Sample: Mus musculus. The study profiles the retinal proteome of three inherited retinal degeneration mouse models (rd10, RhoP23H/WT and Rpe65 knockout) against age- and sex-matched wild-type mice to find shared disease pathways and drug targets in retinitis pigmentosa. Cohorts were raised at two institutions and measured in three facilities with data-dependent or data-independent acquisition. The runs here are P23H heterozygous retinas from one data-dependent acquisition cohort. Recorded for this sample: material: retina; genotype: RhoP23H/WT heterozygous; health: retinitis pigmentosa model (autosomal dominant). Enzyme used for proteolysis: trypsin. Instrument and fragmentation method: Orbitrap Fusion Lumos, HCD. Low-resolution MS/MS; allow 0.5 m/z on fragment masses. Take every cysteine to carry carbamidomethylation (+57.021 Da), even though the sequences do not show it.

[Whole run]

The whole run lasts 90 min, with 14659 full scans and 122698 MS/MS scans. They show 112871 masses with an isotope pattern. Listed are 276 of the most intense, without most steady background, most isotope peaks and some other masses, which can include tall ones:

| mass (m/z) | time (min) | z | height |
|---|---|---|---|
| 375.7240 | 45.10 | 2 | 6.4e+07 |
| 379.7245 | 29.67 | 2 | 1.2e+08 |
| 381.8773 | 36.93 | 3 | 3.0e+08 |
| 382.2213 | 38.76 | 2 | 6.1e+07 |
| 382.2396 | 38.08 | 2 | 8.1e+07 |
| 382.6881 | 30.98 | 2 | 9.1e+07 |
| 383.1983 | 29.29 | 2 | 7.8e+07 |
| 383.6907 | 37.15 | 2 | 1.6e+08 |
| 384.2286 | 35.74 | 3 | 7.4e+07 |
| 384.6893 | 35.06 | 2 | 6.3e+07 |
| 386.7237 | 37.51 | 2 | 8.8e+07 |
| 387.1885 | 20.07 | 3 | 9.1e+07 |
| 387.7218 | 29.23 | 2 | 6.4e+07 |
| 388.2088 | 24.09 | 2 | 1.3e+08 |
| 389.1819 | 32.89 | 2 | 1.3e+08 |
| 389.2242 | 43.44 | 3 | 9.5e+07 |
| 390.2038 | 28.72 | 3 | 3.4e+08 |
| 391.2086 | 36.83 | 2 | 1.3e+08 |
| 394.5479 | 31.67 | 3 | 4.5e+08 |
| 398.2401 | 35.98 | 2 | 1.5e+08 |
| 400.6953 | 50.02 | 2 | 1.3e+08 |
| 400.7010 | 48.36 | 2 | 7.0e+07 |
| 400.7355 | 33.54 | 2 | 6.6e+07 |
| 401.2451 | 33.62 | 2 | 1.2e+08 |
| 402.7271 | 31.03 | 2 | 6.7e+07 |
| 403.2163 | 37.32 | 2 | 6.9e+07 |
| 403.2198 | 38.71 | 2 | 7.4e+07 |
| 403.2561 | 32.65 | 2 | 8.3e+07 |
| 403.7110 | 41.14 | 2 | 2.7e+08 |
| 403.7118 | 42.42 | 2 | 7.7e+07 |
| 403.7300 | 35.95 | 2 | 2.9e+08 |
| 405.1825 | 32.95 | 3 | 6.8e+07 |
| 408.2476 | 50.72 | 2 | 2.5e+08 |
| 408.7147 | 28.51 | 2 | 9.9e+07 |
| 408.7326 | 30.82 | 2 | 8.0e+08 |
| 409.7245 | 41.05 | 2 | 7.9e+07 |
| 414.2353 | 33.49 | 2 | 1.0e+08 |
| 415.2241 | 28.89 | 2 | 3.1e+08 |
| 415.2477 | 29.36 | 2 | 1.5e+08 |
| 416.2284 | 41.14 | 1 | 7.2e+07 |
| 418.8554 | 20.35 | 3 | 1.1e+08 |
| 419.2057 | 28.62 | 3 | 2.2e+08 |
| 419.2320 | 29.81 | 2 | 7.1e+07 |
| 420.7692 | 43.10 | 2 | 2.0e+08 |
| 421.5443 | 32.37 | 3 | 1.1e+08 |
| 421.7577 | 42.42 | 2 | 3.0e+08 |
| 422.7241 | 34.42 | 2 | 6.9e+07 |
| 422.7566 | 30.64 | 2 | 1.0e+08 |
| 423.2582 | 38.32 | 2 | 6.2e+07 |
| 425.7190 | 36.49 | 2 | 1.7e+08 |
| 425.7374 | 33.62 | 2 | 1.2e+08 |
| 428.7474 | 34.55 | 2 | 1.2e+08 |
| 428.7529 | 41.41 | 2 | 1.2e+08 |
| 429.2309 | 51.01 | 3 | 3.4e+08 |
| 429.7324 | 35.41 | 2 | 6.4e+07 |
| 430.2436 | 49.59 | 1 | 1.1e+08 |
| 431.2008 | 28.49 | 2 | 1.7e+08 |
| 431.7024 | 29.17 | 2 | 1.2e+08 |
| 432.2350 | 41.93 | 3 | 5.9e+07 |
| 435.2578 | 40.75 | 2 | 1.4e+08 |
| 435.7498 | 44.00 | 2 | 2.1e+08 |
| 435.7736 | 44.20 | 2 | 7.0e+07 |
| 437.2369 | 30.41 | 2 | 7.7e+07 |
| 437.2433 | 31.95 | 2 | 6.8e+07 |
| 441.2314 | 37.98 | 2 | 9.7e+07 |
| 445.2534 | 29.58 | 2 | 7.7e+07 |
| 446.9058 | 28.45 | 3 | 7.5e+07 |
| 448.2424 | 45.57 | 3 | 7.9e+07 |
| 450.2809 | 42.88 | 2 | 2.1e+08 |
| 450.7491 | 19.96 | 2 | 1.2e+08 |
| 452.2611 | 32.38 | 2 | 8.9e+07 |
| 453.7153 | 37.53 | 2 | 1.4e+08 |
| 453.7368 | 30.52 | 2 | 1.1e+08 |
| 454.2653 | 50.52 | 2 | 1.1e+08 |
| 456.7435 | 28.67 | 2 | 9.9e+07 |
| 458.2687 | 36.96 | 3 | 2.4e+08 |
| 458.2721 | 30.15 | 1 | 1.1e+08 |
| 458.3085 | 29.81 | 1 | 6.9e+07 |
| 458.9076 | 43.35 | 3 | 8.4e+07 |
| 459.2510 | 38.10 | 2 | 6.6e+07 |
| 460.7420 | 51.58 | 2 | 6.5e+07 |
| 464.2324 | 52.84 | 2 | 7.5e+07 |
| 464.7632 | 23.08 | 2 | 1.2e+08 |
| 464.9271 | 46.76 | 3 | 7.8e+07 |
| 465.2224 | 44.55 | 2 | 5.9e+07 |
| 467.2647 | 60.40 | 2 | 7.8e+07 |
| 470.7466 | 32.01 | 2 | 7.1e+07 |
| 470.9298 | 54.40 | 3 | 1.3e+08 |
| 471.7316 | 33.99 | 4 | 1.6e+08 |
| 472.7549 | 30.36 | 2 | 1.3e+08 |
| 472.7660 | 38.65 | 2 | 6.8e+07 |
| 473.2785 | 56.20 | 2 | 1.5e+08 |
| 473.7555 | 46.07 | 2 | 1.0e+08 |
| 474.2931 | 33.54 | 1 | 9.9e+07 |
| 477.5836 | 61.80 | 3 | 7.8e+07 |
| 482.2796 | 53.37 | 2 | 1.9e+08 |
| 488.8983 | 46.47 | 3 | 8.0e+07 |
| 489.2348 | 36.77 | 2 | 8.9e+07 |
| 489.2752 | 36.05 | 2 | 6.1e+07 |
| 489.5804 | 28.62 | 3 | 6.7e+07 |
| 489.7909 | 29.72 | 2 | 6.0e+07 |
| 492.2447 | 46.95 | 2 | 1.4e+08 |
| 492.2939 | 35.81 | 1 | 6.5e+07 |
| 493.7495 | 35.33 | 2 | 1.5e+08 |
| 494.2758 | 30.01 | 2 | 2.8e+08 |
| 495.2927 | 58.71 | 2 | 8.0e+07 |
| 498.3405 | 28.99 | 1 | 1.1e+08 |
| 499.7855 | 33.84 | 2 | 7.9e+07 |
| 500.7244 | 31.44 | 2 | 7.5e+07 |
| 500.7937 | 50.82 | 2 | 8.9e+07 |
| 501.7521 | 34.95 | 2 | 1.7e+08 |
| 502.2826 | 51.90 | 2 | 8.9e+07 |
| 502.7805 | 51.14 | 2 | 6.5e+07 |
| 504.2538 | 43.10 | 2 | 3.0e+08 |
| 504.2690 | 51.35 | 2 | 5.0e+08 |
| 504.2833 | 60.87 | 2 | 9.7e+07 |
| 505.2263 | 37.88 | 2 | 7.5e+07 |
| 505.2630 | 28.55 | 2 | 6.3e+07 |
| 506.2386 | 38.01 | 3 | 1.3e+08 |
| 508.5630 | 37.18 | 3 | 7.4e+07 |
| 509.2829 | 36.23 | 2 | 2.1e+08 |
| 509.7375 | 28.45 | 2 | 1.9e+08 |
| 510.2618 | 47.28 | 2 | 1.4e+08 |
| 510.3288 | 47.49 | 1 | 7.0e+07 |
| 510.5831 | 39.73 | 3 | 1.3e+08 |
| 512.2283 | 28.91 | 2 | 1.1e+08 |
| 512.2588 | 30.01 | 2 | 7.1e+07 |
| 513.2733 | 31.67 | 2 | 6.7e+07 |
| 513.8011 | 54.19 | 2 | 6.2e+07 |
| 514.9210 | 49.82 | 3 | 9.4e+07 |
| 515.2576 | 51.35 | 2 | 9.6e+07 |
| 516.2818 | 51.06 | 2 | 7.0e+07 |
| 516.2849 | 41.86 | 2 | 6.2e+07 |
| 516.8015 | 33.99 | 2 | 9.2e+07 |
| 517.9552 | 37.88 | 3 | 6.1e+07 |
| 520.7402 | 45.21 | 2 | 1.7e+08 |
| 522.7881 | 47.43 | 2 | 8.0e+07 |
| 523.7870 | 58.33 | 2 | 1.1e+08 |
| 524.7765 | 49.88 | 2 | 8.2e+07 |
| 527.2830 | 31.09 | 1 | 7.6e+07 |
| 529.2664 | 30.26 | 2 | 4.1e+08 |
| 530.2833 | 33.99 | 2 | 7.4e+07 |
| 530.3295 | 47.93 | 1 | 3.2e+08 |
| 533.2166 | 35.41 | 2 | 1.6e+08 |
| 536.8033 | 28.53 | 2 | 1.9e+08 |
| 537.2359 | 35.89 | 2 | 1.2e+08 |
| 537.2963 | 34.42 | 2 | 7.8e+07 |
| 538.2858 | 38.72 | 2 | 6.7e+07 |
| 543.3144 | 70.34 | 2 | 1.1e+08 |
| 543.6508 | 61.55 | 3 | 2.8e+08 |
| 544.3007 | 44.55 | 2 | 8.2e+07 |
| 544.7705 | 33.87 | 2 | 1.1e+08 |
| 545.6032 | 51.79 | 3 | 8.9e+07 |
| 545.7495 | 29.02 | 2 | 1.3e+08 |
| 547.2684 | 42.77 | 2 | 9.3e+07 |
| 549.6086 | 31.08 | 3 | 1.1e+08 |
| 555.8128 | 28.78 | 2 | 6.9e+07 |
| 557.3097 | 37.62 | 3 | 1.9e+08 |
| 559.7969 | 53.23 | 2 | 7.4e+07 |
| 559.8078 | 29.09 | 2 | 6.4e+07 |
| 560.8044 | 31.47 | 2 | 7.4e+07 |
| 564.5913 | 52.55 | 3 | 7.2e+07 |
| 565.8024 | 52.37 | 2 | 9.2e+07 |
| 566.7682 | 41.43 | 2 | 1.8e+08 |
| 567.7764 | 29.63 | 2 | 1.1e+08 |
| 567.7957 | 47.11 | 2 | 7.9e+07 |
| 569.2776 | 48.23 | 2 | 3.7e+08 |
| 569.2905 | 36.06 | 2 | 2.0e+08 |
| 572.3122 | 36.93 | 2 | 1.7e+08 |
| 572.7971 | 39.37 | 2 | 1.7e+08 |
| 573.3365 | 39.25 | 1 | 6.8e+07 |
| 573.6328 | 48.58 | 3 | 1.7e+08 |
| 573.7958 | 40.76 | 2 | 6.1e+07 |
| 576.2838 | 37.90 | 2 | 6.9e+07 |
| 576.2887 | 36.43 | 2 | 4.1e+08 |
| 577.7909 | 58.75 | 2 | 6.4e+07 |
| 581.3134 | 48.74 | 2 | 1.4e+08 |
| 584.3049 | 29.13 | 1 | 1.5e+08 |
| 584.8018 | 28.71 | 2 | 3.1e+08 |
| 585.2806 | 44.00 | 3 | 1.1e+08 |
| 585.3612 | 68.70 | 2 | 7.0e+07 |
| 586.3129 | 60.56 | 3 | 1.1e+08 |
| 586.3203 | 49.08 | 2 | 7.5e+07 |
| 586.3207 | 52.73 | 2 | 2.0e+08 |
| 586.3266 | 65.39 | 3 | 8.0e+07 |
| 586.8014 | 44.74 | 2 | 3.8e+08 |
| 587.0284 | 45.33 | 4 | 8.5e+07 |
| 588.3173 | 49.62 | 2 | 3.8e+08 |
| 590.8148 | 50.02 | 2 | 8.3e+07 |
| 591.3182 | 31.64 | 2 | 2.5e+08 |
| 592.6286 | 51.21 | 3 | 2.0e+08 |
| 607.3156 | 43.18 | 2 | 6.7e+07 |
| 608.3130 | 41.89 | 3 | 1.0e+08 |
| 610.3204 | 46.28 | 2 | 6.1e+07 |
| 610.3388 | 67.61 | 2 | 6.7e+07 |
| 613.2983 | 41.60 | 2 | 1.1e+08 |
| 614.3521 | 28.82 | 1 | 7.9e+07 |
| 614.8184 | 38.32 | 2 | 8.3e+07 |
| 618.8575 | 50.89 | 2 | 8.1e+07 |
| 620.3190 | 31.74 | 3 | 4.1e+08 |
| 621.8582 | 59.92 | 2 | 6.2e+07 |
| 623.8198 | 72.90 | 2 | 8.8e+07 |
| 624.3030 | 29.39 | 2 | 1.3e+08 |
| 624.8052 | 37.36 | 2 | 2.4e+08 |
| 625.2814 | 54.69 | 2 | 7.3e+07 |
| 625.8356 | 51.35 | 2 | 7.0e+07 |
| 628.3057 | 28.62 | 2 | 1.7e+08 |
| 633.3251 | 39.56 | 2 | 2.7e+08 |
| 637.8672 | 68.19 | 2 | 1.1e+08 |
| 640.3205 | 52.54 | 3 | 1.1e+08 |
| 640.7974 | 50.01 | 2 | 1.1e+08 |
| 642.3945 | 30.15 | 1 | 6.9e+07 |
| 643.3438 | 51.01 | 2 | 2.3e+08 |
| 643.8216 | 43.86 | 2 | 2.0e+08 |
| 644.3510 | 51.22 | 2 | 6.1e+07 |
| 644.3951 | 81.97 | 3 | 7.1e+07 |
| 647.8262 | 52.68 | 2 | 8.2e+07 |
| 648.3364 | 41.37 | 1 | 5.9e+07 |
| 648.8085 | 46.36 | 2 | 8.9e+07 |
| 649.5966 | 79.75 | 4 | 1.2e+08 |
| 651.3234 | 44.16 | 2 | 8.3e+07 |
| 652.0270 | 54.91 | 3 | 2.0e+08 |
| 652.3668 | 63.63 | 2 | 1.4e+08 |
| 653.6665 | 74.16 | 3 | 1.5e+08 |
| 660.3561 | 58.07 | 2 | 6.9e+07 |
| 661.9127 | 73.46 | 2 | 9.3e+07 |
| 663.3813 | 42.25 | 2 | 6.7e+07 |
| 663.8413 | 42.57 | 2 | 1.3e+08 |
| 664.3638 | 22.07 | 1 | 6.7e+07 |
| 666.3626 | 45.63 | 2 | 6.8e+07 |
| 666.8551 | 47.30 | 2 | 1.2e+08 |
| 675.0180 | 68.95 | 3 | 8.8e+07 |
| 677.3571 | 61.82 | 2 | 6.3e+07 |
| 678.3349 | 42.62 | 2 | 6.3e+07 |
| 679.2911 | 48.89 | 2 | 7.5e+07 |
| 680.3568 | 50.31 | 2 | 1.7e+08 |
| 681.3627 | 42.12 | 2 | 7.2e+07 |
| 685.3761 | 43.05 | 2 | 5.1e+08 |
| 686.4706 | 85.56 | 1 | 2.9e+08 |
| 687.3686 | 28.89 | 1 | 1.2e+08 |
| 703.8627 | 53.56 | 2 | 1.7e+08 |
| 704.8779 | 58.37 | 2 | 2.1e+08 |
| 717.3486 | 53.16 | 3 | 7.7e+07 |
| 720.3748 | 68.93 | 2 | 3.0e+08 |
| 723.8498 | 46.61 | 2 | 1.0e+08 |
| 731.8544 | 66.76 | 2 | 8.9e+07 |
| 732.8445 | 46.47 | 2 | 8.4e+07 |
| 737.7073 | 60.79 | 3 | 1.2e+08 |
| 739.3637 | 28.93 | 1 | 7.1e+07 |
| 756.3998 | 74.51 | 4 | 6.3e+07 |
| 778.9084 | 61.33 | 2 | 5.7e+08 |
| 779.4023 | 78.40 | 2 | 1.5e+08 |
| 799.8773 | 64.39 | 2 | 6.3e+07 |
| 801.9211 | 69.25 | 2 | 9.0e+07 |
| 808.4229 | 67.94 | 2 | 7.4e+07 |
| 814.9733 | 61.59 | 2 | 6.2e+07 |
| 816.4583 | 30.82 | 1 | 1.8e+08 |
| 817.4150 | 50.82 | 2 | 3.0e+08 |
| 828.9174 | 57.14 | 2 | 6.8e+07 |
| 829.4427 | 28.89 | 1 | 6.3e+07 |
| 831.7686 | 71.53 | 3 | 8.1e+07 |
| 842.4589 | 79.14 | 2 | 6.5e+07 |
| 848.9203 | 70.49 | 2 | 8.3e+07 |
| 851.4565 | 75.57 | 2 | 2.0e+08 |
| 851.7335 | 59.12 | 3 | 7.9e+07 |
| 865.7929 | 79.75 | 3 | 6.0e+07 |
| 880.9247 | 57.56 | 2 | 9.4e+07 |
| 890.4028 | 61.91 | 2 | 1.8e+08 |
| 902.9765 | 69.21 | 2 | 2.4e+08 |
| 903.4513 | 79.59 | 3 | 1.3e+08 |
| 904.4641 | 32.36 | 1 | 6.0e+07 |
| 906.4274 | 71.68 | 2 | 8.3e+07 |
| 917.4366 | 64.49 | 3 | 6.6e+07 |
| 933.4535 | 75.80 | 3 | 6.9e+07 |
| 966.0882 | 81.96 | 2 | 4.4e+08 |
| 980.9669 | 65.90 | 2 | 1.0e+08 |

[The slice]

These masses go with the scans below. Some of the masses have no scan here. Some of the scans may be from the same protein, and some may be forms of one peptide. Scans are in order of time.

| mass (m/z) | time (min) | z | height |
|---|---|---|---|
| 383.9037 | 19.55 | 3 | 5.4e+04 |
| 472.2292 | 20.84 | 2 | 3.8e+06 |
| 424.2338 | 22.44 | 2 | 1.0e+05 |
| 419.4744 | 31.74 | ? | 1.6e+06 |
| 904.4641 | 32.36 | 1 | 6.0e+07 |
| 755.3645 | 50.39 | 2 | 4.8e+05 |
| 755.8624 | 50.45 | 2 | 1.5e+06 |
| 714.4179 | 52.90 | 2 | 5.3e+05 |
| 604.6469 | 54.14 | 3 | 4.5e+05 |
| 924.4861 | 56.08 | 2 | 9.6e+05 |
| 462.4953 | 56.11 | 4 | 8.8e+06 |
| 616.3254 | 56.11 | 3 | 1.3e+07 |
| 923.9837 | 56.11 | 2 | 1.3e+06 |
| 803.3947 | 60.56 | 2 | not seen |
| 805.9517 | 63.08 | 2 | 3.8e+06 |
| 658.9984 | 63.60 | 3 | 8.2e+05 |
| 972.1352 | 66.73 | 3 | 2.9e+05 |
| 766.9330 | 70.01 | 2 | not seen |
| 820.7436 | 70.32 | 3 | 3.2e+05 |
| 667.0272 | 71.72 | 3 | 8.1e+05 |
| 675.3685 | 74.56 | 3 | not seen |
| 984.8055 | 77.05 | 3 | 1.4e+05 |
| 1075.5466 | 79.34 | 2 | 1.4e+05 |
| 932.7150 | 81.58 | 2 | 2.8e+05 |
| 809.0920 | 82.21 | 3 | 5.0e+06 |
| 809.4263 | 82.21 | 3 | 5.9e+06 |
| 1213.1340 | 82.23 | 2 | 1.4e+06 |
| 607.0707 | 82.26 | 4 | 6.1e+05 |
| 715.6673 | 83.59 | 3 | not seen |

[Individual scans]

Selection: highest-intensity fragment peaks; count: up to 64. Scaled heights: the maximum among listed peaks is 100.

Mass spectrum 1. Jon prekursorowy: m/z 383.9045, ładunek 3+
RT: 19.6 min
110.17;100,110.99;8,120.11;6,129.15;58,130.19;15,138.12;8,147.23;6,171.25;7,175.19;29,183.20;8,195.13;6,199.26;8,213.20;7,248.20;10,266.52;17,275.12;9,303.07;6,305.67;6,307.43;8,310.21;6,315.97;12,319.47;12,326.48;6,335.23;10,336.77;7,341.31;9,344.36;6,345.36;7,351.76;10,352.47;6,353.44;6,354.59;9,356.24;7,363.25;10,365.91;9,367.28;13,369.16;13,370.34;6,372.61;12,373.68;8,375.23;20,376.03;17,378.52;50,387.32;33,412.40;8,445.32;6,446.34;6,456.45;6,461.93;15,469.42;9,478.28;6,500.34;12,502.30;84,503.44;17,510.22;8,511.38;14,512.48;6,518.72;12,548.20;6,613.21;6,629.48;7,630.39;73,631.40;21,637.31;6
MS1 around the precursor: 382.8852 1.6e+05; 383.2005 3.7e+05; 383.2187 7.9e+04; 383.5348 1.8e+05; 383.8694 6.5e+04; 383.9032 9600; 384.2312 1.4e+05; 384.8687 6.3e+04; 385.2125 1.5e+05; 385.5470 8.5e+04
ID: KQRPKSIHR [confident]
What each peak is: y1 +R = 175.19, y6^2 = 369.16, y8^2 +QR = 511.38, b2^2 +KQ = 129.15, b4 +RP = 510.22, b6^2 +KS = 363.25, H immonium = 110.17

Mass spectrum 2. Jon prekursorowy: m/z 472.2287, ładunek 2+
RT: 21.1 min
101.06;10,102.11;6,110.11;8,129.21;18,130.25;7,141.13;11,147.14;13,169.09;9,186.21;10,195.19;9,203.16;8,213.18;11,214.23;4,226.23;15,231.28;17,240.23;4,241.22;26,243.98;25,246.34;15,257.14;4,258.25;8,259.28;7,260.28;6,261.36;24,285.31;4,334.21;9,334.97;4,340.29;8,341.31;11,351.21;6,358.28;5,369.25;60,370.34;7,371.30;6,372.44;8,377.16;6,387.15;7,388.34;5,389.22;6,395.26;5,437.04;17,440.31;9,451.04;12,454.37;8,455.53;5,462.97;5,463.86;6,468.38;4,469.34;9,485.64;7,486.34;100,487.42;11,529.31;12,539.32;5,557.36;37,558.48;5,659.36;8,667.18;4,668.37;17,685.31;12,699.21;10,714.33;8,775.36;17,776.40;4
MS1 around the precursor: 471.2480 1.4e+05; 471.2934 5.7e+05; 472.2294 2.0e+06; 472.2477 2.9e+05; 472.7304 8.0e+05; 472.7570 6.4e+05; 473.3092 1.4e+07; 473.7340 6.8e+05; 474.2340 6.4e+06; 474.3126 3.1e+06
ID: EEQAPQNK [confident]
What each peak is: y1 +K = 147.14, y3 +QN = 389.22, y4 +P = 486.34, y5 +A = 557.36, y6 +Q = 685.31, b3 +EEQ = 387.15, y1-H2O = 129.21, y4-NH3 = 469.34, y5-H2O = 539.32, y6-NH3 = 668.37, b2-H2O = 241.22, b3-H2O = 369.25, b4-H2O = 440.31, a2 = 231.28, b3-H2O M+1 = 370.34, y4 M+1 = 487.42, y5 M+1 = 558.48

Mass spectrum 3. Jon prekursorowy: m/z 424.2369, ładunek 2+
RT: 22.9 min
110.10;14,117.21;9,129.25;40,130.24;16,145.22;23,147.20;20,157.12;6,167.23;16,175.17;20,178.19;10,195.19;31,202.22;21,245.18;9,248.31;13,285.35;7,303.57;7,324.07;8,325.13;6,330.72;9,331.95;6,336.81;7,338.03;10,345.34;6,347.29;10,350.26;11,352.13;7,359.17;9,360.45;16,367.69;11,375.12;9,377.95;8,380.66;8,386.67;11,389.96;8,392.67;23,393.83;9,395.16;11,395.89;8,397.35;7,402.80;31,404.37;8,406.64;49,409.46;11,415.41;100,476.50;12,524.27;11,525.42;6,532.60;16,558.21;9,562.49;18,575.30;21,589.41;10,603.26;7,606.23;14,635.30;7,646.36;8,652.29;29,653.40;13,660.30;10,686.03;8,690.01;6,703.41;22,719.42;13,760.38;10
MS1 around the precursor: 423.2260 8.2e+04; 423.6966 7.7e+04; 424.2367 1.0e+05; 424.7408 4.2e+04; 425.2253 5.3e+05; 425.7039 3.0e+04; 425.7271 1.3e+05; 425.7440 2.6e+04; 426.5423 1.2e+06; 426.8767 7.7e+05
ID: SGGAGK(+43.01)VTK [probable]
What each peak is: y1 +K = 147.20, y2 +T = 248.31, y3 +V = 347.29, y5 +GK(+43.01) = 575.30, y6 +A = 646.36, y6^2 = 324.07, y7 +G = 703.41, y8 +G = 760.38, b2 +SG = 145.22, b3 +G = 202.22, y1-H2O = 129.25, a2 = 117.21, precursor-H2O^2 = 415.41

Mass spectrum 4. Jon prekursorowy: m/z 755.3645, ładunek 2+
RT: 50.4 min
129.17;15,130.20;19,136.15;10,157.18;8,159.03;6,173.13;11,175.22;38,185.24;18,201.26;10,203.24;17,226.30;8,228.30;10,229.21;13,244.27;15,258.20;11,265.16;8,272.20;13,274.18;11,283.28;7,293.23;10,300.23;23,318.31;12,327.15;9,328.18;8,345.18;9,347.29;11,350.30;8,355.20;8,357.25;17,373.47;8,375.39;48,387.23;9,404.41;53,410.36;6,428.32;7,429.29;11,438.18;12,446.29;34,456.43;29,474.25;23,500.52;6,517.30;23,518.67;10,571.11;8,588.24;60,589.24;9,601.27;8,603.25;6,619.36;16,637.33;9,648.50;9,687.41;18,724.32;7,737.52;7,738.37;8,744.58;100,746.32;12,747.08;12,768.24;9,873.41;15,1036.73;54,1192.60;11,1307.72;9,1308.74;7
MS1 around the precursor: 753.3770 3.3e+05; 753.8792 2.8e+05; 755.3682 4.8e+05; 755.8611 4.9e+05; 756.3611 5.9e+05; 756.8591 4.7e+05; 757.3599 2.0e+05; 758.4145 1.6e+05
ID: TTDGVYEGVAIGGDR [confident]
What each peak is: y3 +GDR = 347.29, y4 +G = 404.41, y5 +I = 517.30, y6 +A = 588.24, y7 +V = 687.41, y8 +G = 744.58, y9 +E = 873.41, y10 +Y = 1036.73, y12 +GV = 1192.60, y13 +D = 1307.72, b2 +TT = 203.24, b3 +D = 318.31, b4 +G = 375.39, b5 +V = 474.25, b6 +Y = 637.33, y1-H2O = 157.18, y2-H2O = 272.20, y4-NH3 = 387.23, y5-NH3 = 500.52, y9-H2O^2 = 428.32, b2-H2O = 185.24, b3-H2O = 300.23, b4-H2O = 357.25, b5-H2O = 456.43, b6-H2O = 619.36, a5 = 446.29, y1 or a2 = 175.22, precursor-H2O^2 = 746.32, Y immonium = 136.15, y6 M+1 = 589.24, y13 M+1 = 1308.74

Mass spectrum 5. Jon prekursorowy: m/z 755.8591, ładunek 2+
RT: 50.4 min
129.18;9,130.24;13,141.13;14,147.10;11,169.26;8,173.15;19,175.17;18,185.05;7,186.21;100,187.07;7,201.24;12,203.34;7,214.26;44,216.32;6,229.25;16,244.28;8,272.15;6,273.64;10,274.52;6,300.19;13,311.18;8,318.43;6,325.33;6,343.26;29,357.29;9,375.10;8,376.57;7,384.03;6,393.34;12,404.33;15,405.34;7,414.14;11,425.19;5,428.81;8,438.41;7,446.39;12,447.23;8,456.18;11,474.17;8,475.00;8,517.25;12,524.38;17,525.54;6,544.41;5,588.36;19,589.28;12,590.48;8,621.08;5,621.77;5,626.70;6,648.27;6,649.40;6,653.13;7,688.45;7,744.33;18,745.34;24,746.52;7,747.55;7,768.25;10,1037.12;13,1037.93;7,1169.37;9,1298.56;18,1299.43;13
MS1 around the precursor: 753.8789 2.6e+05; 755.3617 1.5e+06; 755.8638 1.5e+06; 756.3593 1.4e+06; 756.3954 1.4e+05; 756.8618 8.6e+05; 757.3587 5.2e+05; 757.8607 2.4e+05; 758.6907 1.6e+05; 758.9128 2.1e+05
ID: TTDGVYEGVAIGGDR with an M+1 precursor [unlikely]
What each peak is: y4 = 404.33, y5 +I = 517.25, y6 +A = 588.36, y8 +GV = 744.33, b2 +TT = 203.34, b4 +DG = 375.10, b5 +V = 474.17, y2-H2O = 272.15, b2-H2O = 185.05, b3-H2O = 300.19, b4-H2O = 357.29, b5-H2O = 456.18, a5 = 446.39, y1 or a2 = 175.17

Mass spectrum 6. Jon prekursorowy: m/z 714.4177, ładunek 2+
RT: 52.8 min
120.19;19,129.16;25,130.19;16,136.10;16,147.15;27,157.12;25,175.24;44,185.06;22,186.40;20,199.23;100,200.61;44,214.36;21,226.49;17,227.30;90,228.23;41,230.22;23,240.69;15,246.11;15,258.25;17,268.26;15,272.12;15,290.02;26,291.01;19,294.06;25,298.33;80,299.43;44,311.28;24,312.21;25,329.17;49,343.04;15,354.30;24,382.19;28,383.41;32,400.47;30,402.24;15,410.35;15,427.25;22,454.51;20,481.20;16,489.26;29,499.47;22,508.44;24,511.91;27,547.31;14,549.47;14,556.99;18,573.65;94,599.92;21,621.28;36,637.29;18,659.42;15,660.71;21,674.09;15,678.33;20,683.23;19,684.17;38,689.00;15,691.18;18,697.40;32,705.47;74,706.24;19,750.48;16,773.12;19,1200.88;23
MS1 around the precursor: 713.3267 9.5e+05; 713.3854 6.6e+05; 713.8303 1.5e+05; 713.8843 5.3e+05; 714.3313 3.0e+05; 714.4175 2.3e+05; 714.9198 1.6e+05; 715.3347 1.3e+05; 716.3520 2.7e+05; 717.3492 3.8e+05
ID: QTVAVGVIK(+43.01)NVEK [probable]
What each peak is: y1 +K = 147.15, y4 +NVE = 489.26, y11^2 = 599.92, b2 +QT = 230.22, b3 +V = 329.17, b4 +A = 400.47, b5 +V = 499.47, y1-H2O = 129.16, y2-H2O = 258.25, b3-H2O = 311.28, b3-NH3 = 312.21, b4-H2O = 382.19, b5-H2O = 481.20, b7-H2O = 637.29, b8-H2O = 750.48, precursor-H2O^2 = 705.47

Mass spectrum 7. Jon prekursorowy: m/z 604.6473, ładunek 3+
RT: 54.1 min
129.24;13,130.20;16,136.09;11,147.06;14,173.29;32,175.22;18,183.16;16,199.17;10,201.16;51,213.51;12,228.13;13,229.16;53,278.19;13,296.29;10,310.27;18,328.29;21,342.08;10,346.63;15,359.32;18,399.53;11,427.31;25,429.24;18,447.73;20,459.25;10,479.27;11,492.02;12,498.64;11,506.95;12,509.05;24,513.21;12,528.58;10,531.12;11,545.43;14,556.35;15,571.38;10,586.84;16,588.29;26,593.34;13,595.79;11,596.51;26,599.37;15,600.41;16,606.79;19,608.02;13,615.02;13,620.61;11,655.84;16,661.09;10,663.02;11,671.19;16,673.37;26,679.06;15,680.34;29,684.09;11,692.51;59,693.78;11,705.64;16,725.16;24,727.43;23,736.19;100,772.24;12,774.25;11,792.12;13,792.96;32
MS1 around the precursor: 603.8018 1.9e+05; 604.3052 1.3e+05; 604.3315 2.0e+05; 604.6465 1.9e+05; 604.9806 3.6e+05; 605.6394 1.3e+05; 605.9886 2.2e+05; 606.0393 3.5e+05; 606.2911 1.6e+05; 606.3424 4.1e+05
ID: IDLSGNSISSIHNDALR [confident]
What each peak is: y1 +R = 175.22, y3 +AL = 359.32, y5 +ND = 588.29, y9^2 = 506.95, y11^2 +SI = 606.79, y13^2 +GN = 692.51, y14^2 +S = 736.19, b2 +ID = 229.16, b3 +L = 342.08, b4 +S = 429.24, b6 +GN = 600.41, a2 = 201.16

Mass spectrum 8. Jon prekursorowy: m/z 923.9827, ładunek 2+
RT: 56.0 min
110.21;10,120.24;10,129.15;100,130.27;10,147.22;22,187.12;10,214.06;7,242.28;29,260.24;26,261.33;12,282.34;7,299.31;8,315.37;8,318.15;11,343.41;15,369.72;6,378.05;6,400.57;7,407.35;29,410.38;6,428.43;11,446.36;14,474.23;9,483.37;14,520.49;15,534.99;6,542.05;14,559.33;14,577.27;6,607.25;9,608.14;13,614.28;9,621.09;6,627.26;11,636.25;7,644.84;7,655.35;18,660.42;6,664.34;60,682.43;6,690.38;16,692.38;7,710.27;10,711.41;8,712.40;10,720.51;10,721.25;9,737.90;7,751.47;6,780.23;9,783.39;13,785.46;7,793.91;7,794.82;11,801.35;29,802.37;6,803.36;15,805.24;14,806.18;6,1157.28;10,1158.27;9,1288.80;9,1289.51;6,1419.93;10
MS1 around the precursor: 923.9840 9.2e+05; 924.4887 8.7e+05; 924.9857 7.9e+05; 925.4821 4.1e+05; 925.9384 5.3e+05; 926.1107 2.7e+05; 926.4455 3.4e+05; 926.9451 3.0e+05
ID: LKGEMMDLQHGSLFLK [confident]
What each peak is: y1 +K = 147.22, y2 +L = 260.24, y3 +F = 407.35, y4 +L = 520.49, y5 +S = 607.25, y6 +G = 664.34, y7 +H = 801.35, y11 = 1288.80, y11^2 = 644.84, y12 +M = 1419.93, y12^2 = 710.27, y14^2 +GE = 803.36, b2 +LK = 242.28, b3 +G = 299.31, b4 +E = 428.43, b5 +M = 559.33, b6 +M = 690.38, b7 +D = 805.24, b11^2 = 621.09, y1-H2O = 129.15, b3-NH3 = 282.34, b4-H2O = 410.38, a2 = 214.06, H immonium = 110.21, F immonium = 120.24, y7 M+1 = 802.37, b7 M+1 = 806.18

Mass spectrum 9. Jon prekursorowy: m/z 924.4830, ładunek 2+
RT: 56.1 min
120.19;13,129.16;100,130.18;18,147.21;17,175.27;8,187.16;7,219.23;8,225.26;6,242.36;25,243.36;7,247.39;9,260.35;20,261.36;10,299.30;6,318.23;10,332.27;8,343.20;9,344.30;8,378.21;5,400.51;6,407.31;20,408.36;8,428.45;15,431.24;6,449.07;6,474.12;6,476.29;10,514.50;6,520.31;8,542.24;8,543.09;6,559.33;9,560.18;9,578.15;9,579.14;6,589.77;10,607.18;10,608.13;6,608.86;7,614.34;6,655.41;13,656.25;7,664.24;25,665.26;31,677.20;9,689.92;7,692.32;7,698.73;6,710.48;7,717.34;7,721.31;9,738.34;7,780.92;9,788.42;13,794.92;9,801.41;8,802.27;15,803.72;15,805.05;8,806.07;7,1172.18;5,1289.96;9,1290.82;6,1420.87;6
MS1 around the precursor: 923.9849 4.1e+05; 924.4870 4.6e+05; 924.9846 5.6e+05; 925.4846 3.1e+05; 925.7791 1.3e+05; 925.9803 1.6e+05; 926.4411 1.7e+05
ID: LKGEMMDLQHGSLFLK with an M+1 precursor [possible] or LKGEMMDLQ(+0.98)HGSLFLK [unlikely]
The extra dalton could be deamidation or an isotope peak.
What each peak is, assuming the first: y1 +K = 147.21, y2 +L = 260.35, y3 +F = 407.31, y4 +L = 520.31, y7 +HGS = 801.41, y12^2 = 710.48, y14^2 +GE = 803.72, b2 +LK = 242.36, b3 +G = 299.30, b4 +E = 428.45, b5 +M = 559.33, y1-H2O = 129.16, b2-NH3 = 225.26, b5-NH3 = 542.24, b7-NH3 = 788.42, a4 = 400.51, y6 or b12^2 = 664.24, F immonium = 120.19

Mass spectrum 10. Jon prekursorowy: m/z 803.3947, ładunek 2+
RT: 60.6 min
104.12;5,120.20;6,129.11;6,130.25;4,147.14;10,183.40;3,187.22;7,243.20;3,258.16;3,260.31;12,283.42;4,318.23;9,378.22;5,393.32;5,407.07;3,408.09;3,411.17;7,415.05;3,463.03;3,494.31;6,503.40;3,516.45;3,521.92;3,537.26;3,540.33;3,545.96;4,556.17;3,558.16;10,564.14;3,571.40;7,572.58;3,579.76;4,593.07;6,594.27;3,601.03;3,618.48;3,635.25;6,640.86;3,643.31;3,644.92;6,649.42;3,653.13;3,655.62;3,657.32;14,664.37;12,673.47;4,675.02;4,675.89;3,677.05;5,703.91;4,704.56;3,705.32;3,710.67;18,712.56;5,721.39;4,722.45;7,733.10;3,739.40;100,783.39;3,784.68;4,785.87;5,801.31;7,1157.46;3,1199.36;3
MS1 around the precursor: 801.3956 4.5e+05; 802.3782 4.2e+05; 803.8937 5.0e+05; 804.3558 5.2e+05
Against scan 8, the neutral mass is about 241.18 Da lighter. Shared peaks include that scan's y1, y2, y6 and y12^2. Shifted by that mass: scan 8's b4 to 187.22 (b2 here), b5 to 318.23 (b3 here), b7 to 564.14 (b5 here).
ID: GEMMDLQHGSLFLK [confident]
What each peak is: y1 +K = 147.14, y2 +L = 260.31, y6 = 664.37, y12^2 = 710.67, b2 +GE = 187.22, b3 +M = 318.23, b5 +MD = 564.14, y1-H2O = 129.11, y2-NH3 = 243.20, y4-NH3 = 503.40, y7-H2O = 783.39, a6 = 649.42, M immonium = 104.12, F immonium = 120.20

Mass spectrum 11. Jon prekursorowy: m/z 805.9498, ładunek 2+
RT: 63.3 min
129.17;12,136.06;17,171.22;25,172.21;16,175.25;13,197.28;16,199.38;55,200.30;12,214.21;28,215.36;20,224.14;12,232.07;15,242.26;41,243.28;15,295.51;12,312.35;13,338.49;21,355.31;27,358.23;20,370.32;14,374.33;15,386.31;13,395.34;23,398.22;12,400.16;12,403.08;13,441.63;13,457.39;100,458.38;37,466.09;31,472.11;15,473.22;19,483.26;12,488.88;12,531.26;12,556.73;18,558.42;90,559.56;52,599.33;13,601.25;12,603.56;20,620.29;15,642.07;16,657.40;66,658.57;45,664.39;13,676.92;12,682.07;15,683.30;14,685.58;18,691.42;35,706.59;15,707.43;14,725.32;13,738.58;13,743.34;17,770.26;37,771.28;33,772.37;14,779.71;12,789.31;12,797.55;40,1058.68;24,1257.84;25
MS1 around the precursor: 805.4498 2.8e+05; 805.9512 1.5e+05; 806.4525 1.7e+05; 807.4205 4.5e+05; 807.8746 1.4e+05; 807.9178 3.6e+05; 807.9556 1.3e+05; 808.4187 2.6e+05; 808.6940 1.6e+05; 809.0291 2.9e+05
ID: VVLEDGNLLVTPGAGR with an M+1 precursor [probable]
What each peak is: y1 +R = 175.25, y2 +G = 232.07, y5 +PGA = 457.39, y6 +T = 558.42, y7 +V = 657.40, y8 +L = 770.26, y14^2 = 706.59, b2 +VV = 199.38, b3 +L = 312.35, y2-H2O = 214.21, a2 = 171.22, y5 M+1 = 458.38

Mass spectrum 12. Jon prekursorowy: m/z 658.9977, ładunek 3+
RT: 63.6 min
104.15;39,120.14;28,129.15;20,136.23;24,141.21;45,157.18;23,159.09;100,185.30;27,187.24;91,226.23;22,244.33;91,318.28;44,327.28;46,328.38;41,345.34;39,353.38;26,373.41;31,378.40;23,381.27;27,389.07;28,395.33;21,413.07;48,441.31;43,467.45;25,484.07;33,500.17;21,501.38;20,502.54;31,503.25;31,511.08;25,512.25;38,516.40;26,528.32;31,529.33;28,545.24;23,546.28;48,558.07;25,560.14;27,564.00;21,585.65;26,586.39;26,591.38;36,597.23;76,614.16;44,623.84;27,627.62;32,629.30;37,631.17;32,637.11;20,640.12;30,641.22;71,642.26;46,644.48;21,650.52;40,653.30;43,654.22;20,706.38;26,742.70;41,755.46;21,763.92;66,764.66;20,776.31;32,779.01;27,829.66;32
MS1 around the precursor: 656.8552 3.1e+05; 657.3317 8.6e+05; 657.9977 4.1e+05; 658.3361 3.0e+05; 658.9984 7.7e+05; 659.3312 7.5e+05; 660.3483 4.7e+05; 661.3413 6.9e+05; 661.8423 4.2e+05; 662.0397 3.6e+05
Relative to scan 10, the neutral mass is about 369.20 Da heavier. Recurring here: that scan's b2 and b3. Moved by the same mass: scan 10's y1 to 516.40 (y4 here).
ID: GEMMDLQHGSLFLK(+43.01)TPK [probable]
What each peak is: y2 +PK = 244.33, y3 +T = 345.34, y4 +K(+43.01) = 516.40, y6^2 +FL = 389.07, y13^2 = 763.92, y14^2 +M = 829.66, y15^3 +M = 597.23, y16^3 +E = 640.12, b2 +GE = 187.24, b3 +M = 318.28, b5-H2O = 546.28, precursor-H2O^3 = 653.30, M immonium = 104.15, F immonium = 120.14

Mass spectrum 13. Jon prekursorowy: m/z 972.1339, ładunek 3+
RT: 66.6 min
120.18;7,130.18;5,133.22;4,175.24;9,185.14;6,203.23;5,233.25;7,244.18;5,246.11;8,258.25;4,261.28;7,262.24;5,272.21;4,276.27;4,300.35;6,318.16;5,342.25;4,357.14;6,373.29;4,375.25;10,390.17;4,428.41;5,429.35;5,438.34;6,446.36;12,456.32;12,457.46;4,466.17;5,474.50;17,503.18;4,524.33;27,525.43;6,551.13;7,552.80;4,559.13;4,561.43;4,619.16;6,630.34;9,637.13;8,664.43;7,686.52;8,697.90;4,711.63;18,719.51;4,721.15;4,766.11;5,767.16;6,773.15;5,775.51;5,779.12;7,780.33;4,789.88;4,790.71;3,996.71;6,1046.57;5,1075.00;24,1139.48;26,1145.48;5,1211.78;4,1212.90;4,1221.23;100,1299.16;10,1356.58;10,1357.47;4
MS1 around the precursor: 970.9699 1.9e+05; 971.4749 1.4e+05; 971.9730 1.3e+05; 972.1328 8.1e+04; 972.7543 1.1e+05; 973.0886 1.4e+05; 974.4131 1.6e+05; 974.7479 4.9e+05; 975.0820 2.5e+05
Compared with scan 4, the neutral mass is about 1404.67 Da heavier. The peaks in common include that scan's b2, b3, b4 and b5.
ID: TTDGVYEGVAIGGDR(+0.98)YPGSTFMDHVLR [likely]
What each peak is: y1 +R = 175.24, y4 +HVL = 524.33, y11^2 = 630.34, y19^2 = 1046.57, y20^2 +G = 1075.00, y21^2 +E = 1139.48, y22^2 +Y = 1221.23, y24^2 +GV = 1299.16, y25^2 +D = 1356.58, b2 +TT = 203.23, b3 +D = 318.16, b4 +G = 375.25, b5 +V = 474.50, b2-H2O = 185.14, b4-H2O = 357.14, b5-H2O = 456.32, a5 = 446.36, F immonium = 120.18, b5-H2O M+1 = 457.46, y4 M+1 = 525.43

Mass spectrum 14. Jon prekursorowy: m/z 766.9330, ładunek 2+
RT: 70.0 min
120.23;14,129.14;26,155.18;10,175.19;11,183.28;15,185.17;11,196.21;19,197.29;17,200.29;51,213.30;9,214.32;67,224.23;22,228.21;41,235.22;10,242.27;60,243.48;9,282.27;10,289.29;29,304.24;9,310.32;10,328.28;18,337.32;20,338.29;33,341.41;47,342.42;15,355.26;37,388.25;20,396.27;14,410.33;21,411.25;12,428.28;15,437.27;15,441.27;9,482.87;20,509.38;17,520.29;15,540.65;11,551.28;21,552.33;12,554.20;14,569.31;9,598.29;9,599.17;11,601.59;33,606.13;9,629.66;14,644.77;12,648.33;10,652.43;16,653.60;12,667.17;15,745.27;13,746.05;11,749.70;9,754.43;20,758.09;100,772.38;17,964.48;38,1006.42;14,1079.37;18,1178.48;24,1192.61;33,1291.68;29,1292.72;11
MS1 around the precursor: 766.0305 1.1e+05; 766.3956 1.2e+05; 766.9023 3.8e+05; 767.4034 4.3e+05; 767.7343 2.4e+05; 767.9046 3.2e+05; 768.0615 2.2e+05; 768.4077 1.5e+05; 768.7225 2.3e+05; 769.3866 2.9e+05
ID: NLLSVAYK(+43.01)NVVGGR [probable]
What each peak is: y1 +R = 175.19, y3 +GG = 289.29, y4 +V = 388.25, y6 +NV = 601.59, y7 +K(+43.01) = 772.38, y9 +AY = 1006.42, y11 +SV = 1192.61, b2 +NL = 228.21, b3 +L = 341.41, b4 +S = 428.28, b6 +VA = 598.29, y2-H2O = 214.32, b4-H2O = 410.33, b5-H2O = 509.38, a2 = 200.29, precursor-H2O^2 = 758.09

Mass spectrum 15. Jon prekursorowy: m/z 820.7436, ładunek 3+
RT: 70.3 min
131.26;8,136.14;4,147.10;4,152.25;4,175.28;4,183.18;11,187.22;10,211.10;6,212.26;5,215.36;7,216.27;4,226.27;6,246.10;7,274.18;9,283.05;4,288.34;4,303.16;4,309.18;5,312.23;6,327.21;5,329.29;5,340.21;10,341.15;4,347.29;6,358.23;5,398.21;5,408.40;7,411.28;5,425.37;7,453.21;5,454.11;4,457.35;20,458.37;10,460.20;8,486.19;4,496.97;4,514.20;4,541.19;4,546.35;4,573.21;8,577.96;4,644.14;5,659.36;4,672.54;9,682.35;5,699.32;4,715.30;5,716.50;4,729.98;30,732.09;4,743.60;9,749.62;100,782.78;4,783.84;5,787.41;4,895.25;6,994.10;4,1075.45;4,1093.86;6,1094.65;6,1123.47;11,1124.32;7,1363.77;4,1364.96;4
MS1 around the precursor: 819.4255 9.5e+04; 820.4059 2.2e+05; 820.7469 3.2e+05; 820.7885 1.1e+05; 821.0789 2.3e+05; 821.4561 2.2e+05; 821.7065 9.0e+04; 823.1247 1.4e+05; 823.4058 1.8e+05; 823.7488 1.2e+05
ID: LTPLEACAHSFFDELRDPNVK with an M+1 precursor [unlikely]
What each peak is: y1 +K = 147.10, y4 +PNV = 457.35, y19^2 = 1123.47, b3 +LTP = 312.23, b4 +L = 425.37, a2 = 187.22

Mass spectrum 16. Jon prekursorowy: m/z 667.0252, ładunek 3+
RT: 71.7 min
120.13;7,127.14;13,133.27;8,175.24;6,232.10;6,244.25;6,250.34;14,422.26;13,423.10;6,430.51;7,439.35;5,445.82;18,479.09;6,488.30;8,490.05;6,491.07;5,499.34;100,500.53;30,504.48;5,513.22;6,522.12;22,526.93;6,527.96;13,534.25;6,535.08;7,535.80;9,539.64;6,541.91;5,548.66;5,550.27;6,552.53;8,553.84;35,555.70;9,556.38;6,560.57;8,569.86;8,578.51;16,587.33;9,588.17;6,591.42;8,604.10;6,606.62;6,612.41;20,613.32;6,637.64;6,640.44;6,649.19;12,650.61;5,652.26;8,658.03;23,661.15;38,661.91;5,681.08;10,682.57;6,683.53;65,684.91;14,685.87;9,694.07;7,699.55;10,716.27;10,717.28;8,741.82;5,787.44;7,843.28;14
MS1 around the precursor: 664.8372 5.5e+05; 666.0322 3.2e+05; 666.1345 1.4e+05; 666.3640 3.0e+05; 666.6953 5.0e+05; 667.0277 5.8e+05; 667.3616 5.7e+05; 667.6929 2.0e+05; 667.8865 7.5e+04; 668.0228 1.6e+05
ID: no peptide assigned

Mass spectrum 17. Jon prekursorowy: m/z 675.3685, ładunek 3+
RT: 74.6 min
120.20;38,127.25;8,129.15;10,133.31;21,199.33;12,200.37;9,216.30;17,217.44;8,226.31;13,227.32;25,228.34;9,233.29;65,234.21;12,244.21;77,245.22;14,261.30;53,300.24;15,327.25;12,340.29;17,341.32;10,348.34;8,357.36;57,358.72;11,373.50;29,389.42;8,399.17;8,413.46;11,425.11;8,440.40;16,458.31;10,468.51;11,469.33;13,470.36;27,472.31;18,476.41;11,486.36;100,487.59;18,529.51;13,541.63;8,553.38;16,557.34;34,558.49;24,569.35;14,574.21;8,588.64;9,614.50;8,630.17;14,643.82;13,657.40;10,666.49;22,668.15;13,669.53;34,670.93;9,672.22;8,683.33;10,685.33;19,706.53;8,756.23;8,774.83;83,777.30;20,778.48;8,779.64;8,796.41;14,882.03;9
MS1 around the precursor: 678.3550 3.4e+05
Against scan 2, this peptide measures about 1080.64 Da heavier. Shared peaks include scan 2's y3, y4, y5 and y6.
ID: DQLIVDLLK(+43.01)EEQAPQNK [probable]
What each peak is: y2 +NK = 261.30, y3 +Q = 389.42, y4 +P = 486.36, y5 +A = 557.34, y6 +Q = 685.33, y8^2 +EE = 472.31, y10^2 +LK(+43.01) = 614.50, b2 +DQ = 244.21, b3 +L = 357.36, b4 +I = 470.36, b5 +V = 569.35, b9^2 = 541.63, y1-H2O = 129.15, y4-NH3 = 469.33, b3-NH3 = 340.29, b6-H2O = 666.49, precursor-H2O^3 = 669.53

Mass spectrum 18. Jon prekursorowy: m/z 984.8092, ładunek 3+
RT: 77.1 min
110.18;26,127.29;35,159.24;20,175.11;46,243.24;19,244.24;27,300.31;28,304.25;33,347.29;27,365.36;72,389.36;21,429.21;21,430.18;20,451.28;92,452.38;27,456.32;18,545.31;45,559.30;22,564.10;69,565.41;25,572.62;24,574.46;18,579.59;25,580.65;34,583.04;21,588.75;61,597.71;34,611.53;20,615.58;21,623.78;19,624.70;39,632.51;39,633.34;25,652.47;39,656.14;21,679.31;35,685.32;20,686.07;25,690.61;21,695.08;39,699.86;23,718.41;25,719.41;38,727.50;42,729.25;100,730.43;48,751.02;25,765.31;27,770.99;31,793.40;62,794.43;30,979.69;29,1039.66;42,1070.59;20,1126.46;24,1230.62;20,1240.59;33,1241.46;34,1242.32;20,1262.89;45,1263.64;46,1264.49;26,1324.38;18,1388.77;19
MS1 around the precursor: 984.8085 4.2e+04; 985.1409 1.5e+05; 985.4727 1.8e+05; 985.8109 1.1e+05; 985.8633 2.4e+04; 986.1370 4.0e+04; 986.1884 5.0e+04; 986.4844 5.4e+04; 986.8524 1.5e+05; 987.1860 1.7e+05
ID: QVHPDTGISSK(+43.01)AMGIM(+15.99)NSFVNDIFER [possible] or QVHPDTGISSK(+43.01)AM(+15.99)GIMNSFVNDIFER [unlikely]
The site of the modification is ambiguous.
What each peak is, assuming the first: y1 +R = 175.11, y2 +E = 304.25, y3 +F = 451.28, y5 +DI = 679.31, y6 +N = 793.40, y8 +FV = 1039.66, y9 +S = 1126.46, y10 +N = 1240.59, y12^2 +IM(+15.99) = 751.02, b3 +QVH = 365.36, b3-H2O = 347.29, b5-H2O = 559.30, H immonium = 110.18, y3 M+1 = 452.38, y6 M+1 = 794.43

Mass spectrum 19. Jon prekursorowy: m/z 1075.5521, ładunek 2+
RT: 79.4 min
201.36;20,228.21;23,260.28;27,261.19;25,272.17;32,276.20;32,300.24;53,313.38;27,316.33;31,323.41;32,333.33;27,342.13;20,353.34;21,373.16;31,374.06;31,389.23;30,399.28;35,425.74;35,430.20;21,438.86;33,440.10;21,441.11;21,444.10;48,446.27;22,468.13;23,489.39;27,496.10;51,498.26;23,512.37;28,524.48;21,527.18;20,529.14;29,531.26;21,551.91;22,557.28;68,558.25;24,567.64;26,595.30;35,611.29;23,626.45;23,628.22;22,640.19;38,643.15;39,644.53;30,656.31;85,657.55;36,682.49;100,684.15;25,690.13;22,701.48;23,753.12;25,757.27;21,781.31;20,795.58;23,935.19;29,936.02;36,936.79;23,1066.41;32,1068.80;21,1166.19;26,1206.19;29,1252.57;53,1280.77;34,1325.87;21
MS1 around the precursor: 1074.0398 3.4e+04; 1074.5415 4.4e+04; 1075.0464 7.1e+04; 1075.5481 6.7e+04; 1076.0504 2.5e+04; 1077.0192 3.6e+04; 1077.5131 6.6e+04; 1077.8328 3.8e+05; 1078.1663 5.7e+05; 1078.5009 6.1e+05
ID: GAEDALVTLNMVPGVSVYGEK with an M+1 precursor [probable]
What each peak is: y2 +EK = 276.20, y3 +G = 333.33, y5 +VY = 595.30, y6 +S = 682.49, y7 +V = 781.31, y12^2 = 640.19, b4 = 373.16, b5 +A = 444.10, b6 +L = 557.28, b7 +V = 656.31, b8 +T = 757.27, precursor-H2O^2 = 1066.41, b6 M+1 = 558.25

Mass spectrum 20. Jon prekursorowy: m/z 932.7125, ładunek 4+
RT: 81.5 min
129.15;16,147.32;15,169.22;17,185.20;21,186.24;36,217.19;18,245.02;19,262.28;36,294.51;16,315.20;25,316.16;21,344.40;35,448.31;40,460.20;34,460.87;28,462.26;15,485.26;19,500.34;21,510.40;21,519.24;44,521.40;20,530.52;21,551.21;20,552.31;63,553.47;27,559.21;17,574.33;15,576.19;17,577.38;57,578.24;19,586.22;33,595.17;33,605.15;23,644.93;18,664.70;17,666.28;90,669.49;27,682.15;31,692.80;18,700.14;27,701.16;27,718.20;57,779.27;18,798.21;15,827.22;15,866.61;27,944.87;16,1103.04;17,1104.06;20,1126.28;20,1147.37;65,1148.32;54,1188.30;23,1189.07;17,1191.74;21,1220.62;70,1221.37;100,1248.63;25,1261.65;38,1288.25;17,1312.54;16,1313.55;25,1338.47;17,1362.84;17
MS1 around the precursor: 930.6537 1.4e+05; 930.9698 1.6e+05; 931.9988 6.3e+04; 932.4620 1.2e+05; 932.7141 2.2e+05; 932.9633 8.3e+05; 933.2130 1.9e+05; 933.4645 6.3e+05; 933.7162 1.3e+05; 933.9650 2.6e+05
ID: KIGYNPATVPFVPISGWHGDNMLEPSPNMPWFK with an M+1 precursor [likely] or KIGYNPATVPFVPISGWHGDN(+0.98)MLEPSPNMPWFK [unlikely]
What each peak is, assuming the first: y4 = 577.38, y7^2 +PNM = 460.20, y9^2 +PS = 552.31, y21^2 = 1220.62, b4 = 462.26, b5 +N = 576.19, b10^2 = 521.40, b11^2 +F = 595.17, b13^2 +VP = 692.80, b21^2 = 1126.28, b22^2 +M = 1191.74, b24^2 +LE = 1312.54, y1-H2O = 129.15, b5-NH3 or y4-H2O = 559.21, y4 M+1 = 578.24

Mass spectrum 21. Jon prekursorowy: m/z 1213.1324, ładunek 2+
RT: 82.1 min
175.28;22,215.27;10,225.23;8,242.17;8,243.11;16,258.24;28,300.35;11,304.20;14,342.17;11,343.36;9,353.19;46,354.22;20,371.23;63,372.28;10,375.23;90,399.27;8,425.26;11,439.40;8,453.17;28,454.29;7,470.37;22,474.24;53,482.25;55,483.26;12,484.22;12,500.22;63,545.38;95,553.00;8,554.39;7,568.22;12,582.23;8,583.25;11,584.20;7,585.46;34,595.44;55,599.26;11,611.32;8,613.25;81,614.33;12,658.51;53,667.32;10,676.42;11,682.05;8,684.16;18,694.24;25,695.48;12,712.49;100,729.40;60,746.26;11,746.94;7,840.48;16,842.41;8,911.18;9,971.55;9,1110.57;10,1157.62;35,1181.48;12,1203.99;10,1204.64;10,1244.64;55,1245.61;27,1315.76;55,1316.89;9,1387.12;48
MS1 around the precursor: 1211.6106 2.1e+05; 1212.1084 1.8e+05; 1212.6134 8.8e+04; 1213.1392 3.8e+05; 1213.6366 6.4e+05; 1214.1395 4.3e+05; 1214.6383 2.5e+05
ID: ELQELVQAQAASGEELALAVAER [confident]
What each peak is: y1 +R = 175.28, y2 +E = 304.20, y3 +A = 375.23, y4 +V = 474.24, y5 +A = 545.38, y6 +L = 658.51, y7 +A = 729.40, y8 +L = 842.41, y9 +E = 971.55, y11 +GE = 1157.62, y12 +S = 1244.64, y13 +A = 1315.76, b2 +EL = 243.11, b3 +Q = 371.23, b4 +E = 500.22, b5 +L = 613.25, b6 +V = 712.49, b7 +Q = 840.48, b10 +AQA = 1110.57, b11 +A = 1181.48, b2-H2O = 225.23, b3-H2O = 353.19, b4-H2O = 482.25, b5-H2O = 595.44, a2 = 215.27, y14^2 or b6-H2O = 694.24, precursor-H2O^2 = 1203.99, b3 M+1 = 372.28, b5 M+1 = 614.33, y12 M+1 = 1245.61, y13 M+1 = 1316.89

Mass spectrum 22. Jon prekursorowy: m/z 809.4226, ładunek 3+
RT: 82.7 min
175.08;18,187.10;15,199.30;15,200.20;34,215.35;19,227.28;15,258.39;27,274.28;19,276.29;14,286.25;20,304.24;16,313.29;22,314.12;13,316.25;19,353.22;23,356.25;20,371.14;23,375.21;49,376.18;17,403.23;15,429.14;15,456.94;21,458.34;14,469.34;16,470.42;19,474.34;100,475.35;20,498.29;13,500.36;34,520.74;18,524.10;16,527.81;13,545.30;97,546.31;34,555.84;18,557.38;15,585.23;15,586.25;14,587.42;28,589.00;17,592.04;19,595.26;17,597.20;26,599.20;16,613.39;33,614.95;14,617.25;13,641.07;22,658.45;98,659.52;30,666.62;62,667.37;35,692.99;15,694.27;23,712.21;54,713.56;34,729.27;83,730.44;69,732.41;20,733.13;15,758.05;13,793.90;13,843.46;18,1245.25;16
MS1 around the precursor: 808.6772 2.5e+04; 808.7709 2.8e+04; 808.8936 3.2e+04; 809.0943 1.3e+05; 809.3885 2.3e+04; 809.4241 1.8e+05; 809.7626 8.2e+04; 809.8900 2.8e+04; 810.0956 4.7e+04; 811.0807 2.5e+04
ID: ELQELVQAQ(+0.98)AASGEELALAVAER [possible] or ELQELVQ(+0.98)AQAASGEELALAVAER [possible] or ELQELVQAQAASGEELALAVAER with an M+1 precursor [unlikely]
What each peak is, assuming the first: y1 +R = 175.08, y2 +E = 304.24, y3 +A = 375.21, y4 +V = 474.34, y5 +A = 545.30, y6 +L = 658.45, y7 +A = 729.27, y16^2 = 793.90, b3 +ELQ = 371.14, b4 +E = 500.36, b5 +L = 613.39, b6 +V = 712.21, b11^2 = 592.04, y2-H2O = 286.25, b3-H2O = 353.22, b5-H2O = 595.26, y14^2 or b6-H2O = 694.27, y3 M+1 = 376.18, y4 M+1 = 475.35, y5 M+1 = 546.31, y6 M+1 = 659.52

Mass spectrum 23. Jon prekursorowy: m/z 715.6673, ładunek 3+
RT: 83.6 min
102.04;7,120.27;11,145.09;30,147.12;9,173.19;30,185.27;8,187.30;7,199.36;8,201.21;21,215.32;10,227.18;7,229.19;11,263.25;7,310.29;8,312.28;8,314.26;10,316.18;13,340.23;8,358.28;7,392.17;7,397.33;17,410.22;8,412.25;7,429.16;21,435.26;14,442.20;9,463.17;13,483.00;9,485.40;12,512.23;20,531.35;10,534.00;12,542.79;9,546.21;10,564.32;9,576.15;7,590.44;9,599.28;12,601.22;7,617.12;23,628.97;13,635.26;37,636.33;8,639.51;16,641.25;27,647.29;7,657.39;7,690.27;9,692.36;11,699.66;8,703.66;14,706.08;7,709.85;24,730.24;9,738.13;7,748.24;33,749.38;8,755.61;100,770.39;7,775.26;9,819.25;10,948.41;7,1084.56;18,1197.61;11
ID: TAFDEAIAELDTLNEDSYK [confident]
What each peak is: y1 +K = 147.12, y2 +Y = 310.29, y3 +S = 397.33, y3^2 = 199.36, y4 +D = 512.23, y5 +E = 641.25, y6 +N = 755.61, y8^2 +TL = 485.40, y9 +D = 1084.56, y9^2 = 542.79, y10 +L = 1197.61, y10^2 = 599.28, y12^2 +AE = 699.66, b2 +TA = 173.19, b4 +FD = 435.26, b5 +E = 564.32, b6 +A = 635.26, b7 +I = 748.24, b8 +A = 819.25, b9 +E = 948.41, b10^2 +L = 531.35, b12^2 +DT = 639.51, y9-H2O^2 = 534.00, y10-H2O^2 = 590.44, b5-H2O = 546.21, a2 = 145.09, precursor-H2O^3 = 709.85, F immonium = 120.27, b6 M+1 = 636.33, b7 M+1 = 749.38

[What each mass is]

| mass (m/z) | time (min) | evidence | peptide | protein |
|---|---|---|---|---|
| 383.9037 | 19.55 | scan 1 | KQRPKSIHR | Camsap2 |
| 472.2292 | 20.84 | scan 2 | EEQAPQNK | Ldha |
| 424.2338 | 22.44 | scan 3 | SGGAGK(+43.01)VTK | Eef1a2 |
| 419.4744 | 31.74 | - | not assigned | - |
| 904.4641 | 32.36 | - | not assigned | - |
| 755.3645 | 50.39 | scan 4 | TTDGVYEGVAIGGDR | Acly |
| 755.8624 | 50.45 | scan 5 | TTDGVYEGVAIGGDR with an M+1 precursor (only a guess) | Acly, if the peptide is right |
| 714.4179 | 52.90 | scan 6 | QTVAVGVIK(+43.01)NVEK | Eef1a2 |
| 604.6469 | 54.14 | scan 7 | IDLSGNSISSIHNDALR | Optc |
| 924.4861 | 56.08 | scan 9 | LKGEMMDLQHGSLFLK with an M+1 precursor (uncertain) | Ldha |
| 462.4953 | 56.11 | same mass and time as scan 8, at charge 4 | LKGEMMDLQHGSLFLK | Ldha |
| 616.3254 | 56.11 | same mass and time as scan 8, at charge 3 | LKGEMMDLQHGSLFLK | Ldha |
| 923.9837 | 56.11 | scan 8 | LKGEMMDLQHGSLFLK | Ldha |
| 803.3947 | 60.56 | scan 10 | GEMMDLQHGSLFLK | Ldha |
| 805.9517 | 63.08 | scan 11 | VVLEDGNLLVTPGAGR with an M+1 precursor | Dpysl4 |
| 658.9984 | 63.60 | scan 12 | GEMMDLQHGSLFLK(+43.01)TPK | Ldha |
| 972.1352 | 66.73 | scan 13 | TTDGVYEGVAIGGDR(+0.98)YPGSTFMDHVLR (uncertain) | Acly, if the peptide is right |
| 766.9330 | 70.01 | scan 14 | NLLSVAYK(+43.01)NVVGGR | Ywhaq |
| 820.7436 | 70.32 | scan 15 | LTPLEACAHSFFDELRDPNVK with an M+1 precursor (only a guess) | Gsk3b, if the peptide is right |
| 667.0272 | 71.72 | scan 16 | not assigned | - |
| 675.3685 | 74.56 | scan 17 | DQLIVDLLK(+43.01)EEQAPQNK | Ldha (or a close relative) |
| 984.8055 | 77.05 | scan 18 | QVHPDTGISSK(+43.01)AMGIM(+15.99)NSFVNDIFER (site uncertain) | H2bc4 (or a close relative) |
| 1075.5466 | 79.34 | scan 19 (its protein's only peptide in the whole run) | GAEDALVTLNMVPGVSVYGEK with an M+1 precursor | Fbll1 (rests on one peptide) |
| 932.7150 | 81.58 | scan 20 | KIGYNPATVPFVPISGWHGDNMLEPSPNMPWFK with an M+1 precursor (modification uncertain) | Eef1a2 |
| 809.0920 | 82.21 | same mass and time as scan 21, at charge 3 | ELQELVQAQAASGEELALAVAER | Rlbp1 |
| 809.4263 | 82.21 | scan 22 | ELQELVQAQ(+0.98)AASGEELALAVAER (modification uncertain) | Rlbp1 |
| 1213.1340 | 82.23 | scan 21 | ELQELVQAQAASGEELALAVAER | Rlbp1 |
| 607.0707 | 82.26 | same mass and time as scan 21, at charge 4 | ELQELVQAQAASGEELALAVAER | Rlbp1 |
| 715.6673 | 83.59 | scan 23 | TAFDEAIAELDTLNEDSYK | Ywhaq |

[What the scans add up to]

- Scans 2, 8, 9, 10, 12 and 17: 5 peptides of L-lactate dehydrogenase A chain (Ldha, P06151). These scans cover residues 6-22 and 58-76 of its 332 residues. 1 of the peptides could also come from a close relative.
- Scans 3, 6 and 20: 3 peptides of Elongation factor 1-alpha 2 (Eef1a2, P62631). These scans cover residues 180-212, 431-443 and 445-453 of its 463 residues.
- Scans 14 and 23: 2 peptides of 14-3-3 protein theta (Ywhaq, P68254). These scans cover residues 42-55 and 194-212 of its 245 residues.